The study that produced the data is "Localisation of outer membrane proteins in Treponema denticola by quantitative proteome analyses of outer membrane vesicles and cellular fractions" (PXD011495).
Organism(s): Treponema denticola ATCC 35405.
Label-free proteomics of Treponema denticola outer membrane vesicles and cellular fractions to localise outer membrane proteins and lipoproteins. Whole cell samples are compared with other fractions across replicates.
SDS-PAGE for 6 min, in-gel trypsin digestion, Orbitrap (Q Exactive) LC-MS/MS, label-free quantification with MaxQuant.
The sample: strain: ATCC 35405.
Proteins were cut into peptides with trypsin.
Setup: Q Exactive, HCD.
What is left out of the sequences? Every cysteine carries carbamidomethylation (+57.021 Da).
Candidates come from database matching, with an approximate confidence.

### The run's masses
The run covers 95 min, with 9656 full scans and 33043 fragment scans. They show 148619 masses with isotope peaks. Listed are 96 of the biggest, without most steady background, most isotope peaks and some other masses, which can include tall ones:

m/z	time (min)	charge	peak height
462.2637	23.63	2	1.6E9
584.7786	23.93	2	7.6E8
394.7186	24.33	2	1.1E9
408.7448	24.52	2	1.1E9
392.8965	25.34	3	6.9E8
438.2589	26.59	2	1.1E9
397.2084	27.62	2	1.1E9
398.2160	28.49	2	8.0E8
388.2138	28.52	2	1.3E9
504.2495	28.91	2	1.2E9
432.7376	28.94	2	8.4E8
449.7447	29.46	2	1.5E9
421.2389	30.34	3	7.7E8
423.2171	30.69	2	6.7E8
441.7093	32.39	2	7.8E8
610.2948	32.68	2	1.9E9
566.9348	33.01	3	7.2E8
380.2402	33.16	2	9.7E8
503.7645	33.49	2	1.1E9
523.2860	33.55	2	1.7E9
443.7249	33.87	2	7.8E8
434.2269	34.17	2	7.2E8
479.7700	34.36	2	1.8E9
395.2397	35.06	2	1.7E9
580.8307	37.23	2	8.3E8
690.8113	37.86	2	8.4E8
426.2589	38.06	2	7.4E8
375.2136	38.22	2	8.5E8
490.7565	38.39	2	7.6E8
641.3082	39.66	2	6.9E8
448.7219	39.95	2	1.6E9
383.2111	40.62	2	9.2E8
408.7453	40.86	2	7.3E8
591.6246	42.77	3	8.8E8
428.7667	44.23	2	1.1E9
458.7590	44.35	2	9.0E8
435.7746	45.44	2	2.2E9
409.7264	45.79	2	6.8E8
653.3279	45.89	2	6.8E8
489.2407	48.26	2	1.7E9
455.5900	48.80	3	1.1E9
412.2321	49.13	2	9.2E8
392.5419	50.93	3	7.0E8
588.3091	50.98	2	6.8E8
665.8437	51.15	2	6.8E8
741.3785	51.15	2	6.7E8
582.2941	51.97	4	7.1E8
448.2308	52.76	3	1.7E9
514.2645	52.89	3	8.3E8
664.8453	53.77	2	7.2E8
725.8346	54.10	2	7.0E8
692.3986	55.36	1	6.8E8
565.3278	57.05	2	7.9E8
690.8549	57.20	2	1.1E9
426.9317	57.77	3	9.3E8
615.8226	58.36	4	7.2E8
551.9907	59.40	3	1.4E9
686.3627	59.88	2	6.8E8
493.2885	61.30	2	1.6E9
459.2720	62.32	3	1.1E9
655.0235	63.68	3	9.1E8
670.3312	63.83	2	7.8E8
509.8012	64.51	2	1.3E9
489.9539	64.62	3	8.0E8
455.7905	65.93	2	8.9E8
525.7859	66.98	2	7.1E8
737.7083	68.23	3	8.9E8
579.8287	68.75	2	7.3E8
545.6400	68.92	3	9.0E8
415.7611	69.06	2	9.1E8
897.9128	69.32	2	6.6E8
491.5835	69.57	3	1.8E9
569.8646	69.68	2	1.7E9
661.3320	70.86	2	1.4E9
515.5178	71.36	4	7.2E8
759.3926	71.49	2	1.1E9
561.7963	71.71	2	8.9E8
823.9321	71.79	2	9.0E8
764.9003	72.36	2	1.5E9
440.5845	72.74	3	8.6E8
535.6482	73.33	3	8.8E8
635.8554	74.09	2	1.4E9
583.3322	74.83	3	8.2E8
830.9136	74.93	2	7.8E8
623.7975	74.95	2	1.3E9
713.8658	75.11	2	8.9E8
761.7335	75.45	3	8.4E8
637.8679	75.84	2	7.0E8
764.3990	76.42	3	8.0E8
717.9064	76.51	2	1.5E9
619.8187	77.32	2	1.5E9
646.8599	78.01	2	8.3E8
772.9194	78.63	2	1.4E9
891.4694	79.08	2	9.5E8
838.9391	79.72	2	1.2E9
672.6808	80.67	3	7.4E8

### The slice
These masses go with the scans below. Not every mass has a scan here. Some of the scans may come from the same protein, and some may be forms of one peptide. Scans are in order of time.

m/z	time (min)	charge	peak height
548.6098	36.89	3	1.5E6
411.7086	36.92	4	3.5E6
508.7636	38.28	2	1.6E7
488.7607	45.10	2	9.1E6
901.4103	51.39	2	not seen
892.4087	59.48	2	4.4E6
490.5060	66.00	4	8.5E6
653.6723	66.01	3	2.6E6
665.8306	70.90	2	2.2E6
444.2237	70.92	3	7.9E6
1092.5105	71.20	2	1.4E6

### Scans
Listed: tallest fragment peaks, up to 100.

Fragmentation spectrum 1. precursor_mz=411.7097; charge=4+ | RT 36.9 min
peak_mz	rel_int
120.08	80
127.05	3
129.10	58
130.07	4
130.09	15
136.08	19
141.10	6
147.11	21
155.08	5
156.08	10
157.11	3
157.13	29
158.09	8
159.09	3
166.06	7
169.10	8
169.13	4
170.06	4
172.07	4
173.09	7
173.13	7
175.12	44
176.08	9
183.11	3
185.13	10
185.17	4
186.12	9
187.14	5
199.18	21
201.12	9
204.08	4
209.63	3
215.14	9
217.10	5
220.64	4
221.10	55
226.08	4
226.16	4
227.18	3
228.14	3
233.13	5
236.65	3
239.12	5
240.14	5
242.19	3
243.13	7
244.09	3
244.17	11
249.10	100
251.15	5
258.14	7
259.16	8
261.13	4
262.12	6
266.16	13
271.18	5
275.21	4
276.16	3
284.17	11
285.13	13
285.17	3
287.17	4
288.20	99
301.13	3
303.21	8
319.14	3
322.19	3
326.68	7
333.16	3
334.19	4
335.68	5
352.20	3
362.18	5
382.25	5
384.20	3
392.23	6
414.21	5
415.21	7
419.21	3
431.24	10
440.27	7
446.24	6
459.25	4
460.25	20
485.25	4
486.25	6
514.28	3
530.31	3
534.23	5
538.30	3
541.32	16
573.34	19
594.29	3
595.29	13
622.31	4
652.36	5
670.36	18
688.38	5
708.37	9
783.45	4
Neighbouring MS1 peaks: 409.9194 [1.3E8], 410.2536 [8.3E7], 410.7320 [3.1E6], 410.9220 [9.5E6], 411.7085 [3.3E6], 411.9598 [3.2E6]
Proposed sequence: ALFNENGDIETHKR, 0.99
What each peak is:
- 120.08: imm F
- 157.11: y1-H2O
- 157.13: a2
- 158.09: y1-NH3
- 175.12: y1
- 185.13: b2
- 220.64: y3++
- 303.21: y2
- 326.68: y5-H2O++
- 335.68: y5++
- 392.23: y6++
- 440.27: y3
- 446.24: b4
- 541.32: y4
- 652.36: y5-H2O
- 670.36: y5
- 783.45: y6
Another precursor seems to contribute: GKM(+15.99)LVGTVFHK (3+, m/z 411.57): y1 147.11, b2 186.12, y2 284.17, b3 333.16, y3 431.24, y4 530.31, y6 688.38

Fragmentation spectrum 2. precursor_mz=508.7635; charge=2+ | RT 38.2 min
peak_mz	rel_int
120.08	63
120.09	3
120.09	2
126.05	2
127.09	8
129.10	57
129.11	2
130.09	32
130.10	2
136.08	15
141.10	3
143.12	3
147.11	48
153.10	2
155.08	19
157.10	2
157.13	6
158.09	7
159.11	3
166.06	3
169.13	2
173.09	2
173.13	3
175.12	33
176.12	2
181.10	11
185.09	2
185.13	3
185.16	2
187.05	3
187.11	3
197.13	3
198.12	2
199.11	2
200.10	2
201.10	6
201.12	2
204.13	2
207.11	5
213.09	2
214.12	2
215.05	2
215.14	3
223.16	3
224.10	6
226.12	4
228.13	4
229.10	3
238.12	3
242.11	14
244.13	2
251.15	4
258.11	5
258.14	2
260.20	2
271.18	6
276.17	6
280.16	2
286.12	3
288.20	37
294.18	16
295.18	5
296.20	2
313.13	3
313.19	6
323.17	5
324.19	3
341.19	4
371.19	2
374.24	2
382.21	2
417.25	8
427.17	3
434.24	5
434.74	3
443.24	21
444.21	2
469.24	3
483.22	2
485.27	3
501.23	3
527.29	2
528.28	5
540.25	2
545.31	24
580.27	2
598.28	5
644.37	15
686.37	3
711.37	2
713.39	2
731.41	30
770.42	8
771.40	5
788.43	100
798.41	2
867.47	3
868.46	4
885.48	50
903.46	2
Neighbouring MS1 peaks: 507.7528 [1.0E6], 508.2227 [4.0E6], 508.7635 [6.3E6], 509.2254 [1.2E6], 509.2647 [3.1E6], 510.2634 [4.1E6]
Proposed sequence: MPGSVQEIR, 0.99
What each peak is:
- 127.09: int(PG-CO)
- 155.08: int(PG)
- 158.09: y1-NH3
- 159.11: int(SV-CO)
- 175.12: y1
- 176.12: y1 isotope
- 187.11: int(SV)
- 201.10: a2
- 224.10: int(PGS-H2O)
- 226.12: int(GSV-H2O)
- 228.13: int(VQ)
- 229.10: b2
- 242.11: int(PGS)
- 244.13: int(GSV)
- 258.11: int(QE)
- 271.18: y2-NH3
- 286.12: b3
- 288.20: y2
- 417.25: y3
- 434.24: y8-H2O++
- 443.24: y8++
- 444.21: int(SVQE)
- 469.24: int(PGSVQ)
- 527.29: y4-H2O
- 528.28: y4-NH3
- 545.31: y4
- 598.28: int(PGSVQE)
- 644.37: y5
- 713.39: y6-H2O
- 731.41: y6
- 770.42: y7-H2O
- 771.40: y7-NH3
- 788.43: y7
- 867.47: y8-H2O
- 868.46: y8-NH3
- 885.48: y8

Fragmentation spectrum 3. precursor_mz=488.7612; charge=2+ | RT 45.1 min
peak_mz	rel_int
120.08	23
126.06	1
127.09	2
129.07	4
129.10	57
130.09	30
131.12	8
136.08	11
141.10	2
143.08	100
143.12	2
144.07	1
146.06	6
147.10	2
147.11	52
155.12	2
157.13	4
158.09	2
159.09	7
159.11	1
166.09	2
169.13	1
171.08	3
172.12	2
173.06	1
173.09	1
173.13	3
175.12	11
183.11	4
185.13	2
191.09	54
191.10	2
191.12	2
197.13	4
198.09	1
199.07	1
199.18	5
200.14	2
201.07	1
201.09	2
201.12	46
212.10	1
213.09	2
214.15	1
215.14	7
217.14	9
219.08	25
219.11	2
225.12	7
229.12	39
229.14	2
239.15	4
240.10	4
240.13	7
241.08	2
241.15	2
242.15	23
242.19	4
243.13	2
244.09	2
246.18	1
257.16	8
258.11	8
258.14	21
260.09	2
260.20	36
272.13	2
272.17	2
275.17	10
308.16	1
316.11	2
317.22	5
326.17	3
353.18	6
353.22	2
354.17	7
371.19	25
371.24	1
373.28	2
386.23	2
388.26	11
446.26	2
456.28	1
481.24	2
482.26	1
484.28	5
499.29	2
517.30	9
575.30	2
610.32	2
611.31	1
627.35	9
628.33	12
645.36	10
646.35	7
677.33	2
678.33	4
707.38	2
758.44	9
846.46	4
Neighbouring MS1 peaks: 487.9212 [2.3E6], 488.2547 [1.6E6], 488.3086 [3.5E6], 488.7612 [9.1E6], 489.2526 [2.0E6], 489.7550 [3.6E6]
Proposed sequence: SMIQELQK, 0.99
What each peak is:
- 129.10: y1-H2O
- 130.09: y1-NH3
- 147.11: y1
- 191.09: a2
- 201.07: b2-H2O
- 219.08: b2
- 257.16: y2-H2O
- 258.14: y2-NH3
- 275.17: y2
- 353.18: int(IQE-H2O)
- 371.19: int(IQE)
- 371.24: y3-NH3
- 388.26: y3
- 484.28: int(IQEL)
- 499.29: y4-H2O
- 517.30: y4
- 627.35: y5-H2O
- 628.33: y5-NH3
- 645.36: y5
- 758.44: y6

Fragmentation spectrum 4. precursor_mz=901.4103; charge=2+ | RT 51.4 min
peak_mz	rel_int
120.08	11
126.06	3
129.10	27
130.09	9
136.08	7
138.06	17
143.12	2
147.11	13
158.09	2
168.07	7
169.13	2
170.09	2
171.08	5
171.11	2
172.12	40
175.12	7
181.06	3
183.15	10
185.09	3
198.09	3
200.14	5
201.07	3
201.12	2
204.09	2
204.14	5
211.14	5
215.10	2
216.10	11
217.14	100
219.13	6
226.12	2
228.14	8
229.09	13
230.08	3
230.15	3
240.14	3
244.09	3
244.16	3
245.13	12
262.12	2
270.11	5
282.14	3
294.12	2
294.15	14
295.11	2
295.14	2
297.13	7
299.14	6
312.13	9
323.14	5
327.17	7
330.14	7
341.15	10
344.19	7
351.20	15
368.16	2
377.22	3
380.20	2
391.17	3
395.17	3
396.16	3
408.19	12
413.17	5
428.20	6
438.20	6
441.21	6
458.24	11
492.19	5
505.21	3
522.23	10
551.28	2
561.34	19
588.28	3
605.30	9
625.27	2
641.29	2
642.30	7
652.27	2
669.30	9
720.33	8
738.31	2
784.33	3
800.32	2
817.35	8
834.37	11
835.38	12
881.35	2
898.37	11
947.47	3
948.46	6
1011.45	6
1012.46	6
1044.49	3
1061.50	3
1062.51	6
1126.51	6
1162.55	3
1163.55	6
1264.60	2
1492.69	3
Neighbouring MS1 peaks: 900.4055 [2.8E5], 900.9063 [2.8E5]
Proposed sequence: MIGGNTTNLNDFNNM(+15.99)K as its M+2 isotope, 0.95
What each peak is:
- 120.08: imm F
- 129.10: y1-H2O
- 130.09: y1-NH3
- 147.11: y1
- 217.14: a2
- 228.14: int(IGG)
- 229.09: int(GGN)
- 230.15: y2-CH4SO
- 245.13: b2
- 294.15: y2
- 330.14: int(GGNT)
- 344.19: y3-CH4SO
- 391.17: y3-NH3
- 408.19: y3
- 505.21: y4-NH3
- 522.23: y4
- 605.30: y5-CH4SO
- 652.27: y5-NH3
- 669.30: y5
- 720.33: y6-CH4SO
- 784.33: y6
- 834.37: y7-CH4SO
- 835.38: y7-CH4SO isotope
- 881.35: y7-NH3
- 898.37: y7
- 1011.45: y8
- 1012.46: y8 isotope
- 1061.50: y9-CH4SO
- 1062.51: y9-CH4SO isotope
- 1162.55: y10-CH4SO
- 1163.55: y10-CH4SO isotope

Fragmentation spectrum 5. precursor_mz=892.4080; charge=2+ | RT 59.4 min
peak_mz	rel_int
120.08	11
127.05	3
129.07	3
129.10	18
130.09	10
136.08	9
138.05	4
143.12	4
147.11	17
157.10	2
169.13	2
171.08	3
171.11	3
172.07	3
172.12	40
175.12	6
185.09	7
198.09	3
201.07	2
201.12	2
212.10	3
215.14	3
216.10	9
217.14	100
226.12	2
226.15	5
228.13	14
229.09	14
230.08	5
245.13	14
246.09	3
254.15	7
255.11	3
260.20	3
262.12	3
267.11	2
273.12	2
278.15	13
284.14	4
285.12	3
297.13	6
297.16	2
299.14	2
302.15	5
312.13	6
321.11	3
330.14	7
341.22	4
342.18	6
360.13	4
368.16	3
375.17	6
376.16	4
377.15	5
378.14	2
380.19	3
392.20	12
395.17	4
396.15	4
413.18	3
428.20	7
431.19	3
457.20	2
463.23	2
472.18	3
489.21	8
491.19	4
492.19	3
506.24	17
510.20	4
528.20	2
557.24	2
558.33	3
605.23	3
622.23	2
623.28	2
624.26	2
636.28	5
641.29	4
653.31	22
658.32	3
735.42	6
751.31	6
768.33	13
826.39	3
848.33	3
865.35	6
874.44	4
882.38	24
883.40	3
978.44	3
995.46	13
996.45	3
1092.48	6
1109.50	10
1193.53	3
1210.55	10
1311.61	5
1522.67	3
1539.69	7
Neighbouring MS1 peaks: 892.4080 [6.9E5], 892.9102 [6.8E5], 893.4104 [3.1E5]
Proposed sequence: MIGGNTTNLNDFNNMK, 0.99
What each peak is:
- 120.08: imm F
- 129.10: y1-H2O
- 130.09: y1-NH3
- 143.12: int(IG-CO)
- 147.11: y1
- 171.11: int(IG)
- 172.07: int(GN)
- 198.09: int(NT-H2O)
- 216.10: int(NT)
- 217.14: a2
- 228.13: int(NL)
- 229.09: int(NN)
- 230.08: int(ND)
- 245.13: b2
- 246.09: int(NM)
- 255.11: int(GNT-H2O)
- 262.12: int(FN)
- 273.12: int(GNT)
- 278.15: y2
- 302.15: b3
- 330.14: int(GGNT)
- 342.18: int(NLN)
- 360.13: int(NNM)
- 375.17: y3-NH3
- 376.16: int(FNN)
- 377.15: int(NDF)
- 392.20: y3
- 457.20: int(NLND)
- 489.21: y4-NH3
- 491.19: int(NDFN)
- 506.24: y4
- 557.24: b6-NH3
- 636.28: y5-NH3
- 653.31: y5
- 751.31: y6-NH3
- 768.33: y6
- 865.35: y7-NH3
- 882.38: y7
- 883.40: prec-H2O++
- 978.44: y8-NH3
- 995.46: y8
- 1092.48: y9-NH3
- 1109.50: y9
- 1193.53: y10-NH3
- 1210.55: y10
- 1311.61: y11
- 1522.67: y14-NH3
- 1539.69: y14

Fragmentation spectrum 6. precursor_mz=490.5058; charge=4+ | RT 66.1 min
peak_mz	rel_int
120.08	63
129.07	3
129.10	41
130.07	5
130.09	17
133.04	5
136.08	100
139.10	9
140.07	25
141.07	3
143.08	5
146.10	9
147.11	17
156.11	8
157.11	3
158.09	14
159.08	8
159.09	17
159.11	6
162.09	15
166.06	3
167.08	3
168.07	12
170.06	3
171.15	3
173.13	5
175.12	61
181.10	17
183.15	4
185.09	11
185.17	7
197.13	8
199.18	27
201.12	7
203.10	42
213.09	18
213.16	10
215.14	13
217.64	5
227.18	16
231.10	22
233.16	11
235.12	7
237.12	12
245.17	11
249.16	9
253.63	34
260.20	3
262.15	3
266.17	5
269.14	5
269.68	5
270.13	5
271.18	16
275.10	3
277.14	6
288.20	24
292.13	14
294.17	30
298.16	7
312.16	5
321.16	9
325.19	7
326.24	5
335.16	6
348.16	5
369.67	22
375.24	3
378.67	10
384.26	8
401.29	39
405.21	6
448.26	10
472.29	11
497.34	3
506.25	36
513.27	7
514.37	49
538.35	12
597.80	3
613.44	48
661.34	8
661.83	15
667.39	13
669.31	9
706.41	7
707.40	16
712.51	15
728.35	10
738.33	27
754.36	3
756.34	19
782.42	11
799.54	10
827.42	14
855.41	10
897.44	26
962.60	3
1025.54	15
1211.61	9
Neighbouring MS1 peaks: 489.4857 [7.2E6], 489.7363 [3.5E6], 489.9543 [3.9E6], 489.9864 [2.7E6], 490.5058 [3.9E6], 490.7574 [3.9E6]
Proposed sequence: TEILYQWKDDEHLLR, 0.99
What each peak is:
- 136.08: imm Y
- 157.11: y1-H2O
- 158.09: y1-NH3
- 159.09: imm W
- 175.12: y1
- 203.10: a2
- 213.09: b2-H2O
- 231.10: b2
- 269.68: y4++
- 271.18: y2-NH3
- 288.20: y2
- 325.19: y5-H2O++
- 384.26: y3-NH3
- 401.29: y3
- 405.21: int(LYQ)
- 513.27: y8++
- 538.35: y4
- 597.80: y9-NH3++
- 661.34: y10-H2O++
- 661.83: y10-NH3++
- 667.39: y5
- 782.42: y6
- 897.44: y7
- 1025.54: y8
- 1211.61: y9

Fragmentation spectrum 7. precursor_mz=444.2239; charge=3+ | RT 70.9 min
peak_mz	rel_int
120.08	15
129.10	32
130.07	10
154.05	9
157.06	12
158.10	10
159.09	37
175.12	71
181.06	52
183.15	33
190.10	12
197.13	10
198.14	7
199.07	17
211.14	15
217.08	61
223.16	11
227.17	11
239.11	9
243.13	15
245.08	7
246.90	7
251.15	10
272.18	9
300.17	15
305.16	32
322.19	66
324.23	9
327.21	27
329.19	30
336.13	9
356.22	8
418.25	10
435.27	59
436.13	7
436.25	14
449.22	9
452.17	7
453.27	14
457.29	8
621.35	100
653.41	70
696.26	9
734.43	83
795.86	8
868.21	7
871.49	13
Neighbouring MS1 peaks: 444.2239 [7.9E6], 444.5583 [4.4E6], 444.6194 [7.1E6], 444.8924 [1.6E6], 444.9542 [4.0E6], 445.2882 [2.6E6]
Proposed sequence: DENTHLWLFR, 0.99
What each peak is:
- 120.08: imm F
- 159.09: imm W
- 175.12: y1
- 217.08: a2
- 223.16: int(HL-CO)
- 239.11: int(TH)
- 245.08: b2
- 251.15: int(HL)
- 272.18: int(LW-CO)
- 300.17: int(LW)
- 305.16: y2-NH3
- 322.19: y2
- 418.25: y3-NH3
- 435.27: y3
- 436.25: y6++
- 621.35: y4
- 734.43: y5
- 871.49: y6

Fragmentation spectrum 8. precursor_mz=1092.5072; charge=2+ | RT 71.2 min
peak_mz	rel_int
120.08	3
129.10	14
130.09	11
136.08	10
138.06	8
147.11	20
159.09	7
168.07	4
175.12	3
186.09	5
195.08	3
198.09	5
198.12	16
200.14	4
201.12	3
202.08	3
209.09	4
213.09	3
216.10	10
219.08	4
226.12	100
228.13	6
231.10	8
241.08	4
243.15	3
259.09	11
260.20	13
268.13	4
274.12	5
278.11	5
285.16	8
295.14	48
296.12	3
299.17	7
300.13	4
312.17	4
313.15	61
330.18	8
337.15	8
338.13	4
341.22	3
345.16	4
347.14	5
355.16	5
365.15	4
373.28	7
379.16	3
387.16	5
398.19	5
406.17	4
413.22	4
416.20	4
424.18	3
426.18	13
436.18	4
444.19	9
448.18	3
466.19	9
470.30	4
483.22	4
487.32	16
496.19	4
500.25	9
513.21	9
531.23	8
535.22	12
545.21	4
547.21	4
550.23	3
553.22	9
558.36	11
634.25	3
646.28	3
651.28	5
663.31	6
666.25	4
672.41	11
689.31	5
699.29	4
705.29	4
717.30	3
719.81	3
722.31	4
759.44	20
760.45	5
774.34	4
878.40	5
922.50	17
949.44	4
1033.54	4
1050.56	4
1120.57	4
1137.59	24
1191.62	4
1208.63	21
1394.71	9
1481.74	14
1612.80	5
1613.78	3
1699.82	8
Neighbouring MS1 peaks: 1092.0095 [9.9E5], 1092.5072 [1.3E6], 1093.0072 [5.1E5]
Proposed sequence: EEPQSMSWASQYSNANLIK as its M+1 isotope, 0.99
What each peak is:
- 129.10: y1-H2O
- 130.09: y1-NH3
- 136.08: imm Y
- 147.11: y1
- 159.09: imm W
- 231.10: a2
- 241.08: b2-H2O
- 259.09: b2
- 260.20: y2
- 295.14: int(PQS-H2O)
- 299.17: int(ANL)
- 300.13: int(NAN)
- 313.15: int(PQS)
- 337.15: int(EPQ-H2O)
- 338.13: b3-H2O
- 341.22: int(NLI)
- 345.16: int(SWA)
- 347.14: int(QSM)
- 355.16: int(EPQ)
- 365.15: int(YSN)
- 373.28: y3
- 379.16: int(SQY)
- 387.16: int(SNAN)
- 413.22: int(NANL)
- 436.18: int(YSNA)
- 444.19: int(PQSM)
- 466.19: b4-H2O
- 470.30: y4-NH3
- 487.32: y4
- 531.23: int(PQSMS)
- 553.22: b5-H2O
- 558.36: y5
- 672.41: y6
- 717.30: int(PQSMSW)
- 759.44: y7
- 922.50: y8
- 1033.54: y9-NH3
- 1050.56: y9
- 1120.57: y10-NH3
- 1137.59: y10
- 1208.63: y11
- 1394.71: y12
- 1481.74: y13
- 1612.80: y14
- 1699.82: y15

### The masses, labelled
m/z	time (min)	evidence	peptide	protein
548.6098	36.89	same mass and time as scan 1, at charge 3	ALFNENGDIETHKR	nrdB
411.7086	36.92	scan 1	ALFNENGDIETHKR	nrdB
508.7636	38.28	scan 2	MPGSVQEIR	nrdB
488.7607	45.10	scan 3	SMIQELQK	nrdB
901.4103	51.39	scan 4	MIGGNTTNLNDFNNM(+15.99)K as its M+2 isotope	nrdB
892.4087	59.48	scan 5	MIGGNTTNLNDFNNMK	nrdB
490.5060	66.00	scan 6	TEILYQWKDDEHLLR	nrdB
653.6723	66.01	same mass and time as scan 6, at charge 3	TEILYQWKDDEHLLR	nrdB
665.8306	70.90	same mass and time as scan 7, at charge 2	DENTHLWLFR	nrdB
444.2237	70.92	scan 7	DENTHLWLFR	nrdB
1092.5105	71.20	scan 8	EEPQSMSWASQYSNANLIK as its M+1 isotope	nrdB

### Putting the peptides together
- Scans 1, 2, 3, 4, 5, 6, 7 and 8: 7 peptides of Ribonucleoside-diphosphate reductase subunit beta (nrdB, Q73QV8). These scans cover residues 12-25, 27-42, 145-159, 211-219, 224-241 and 312-330 of its 351 residues.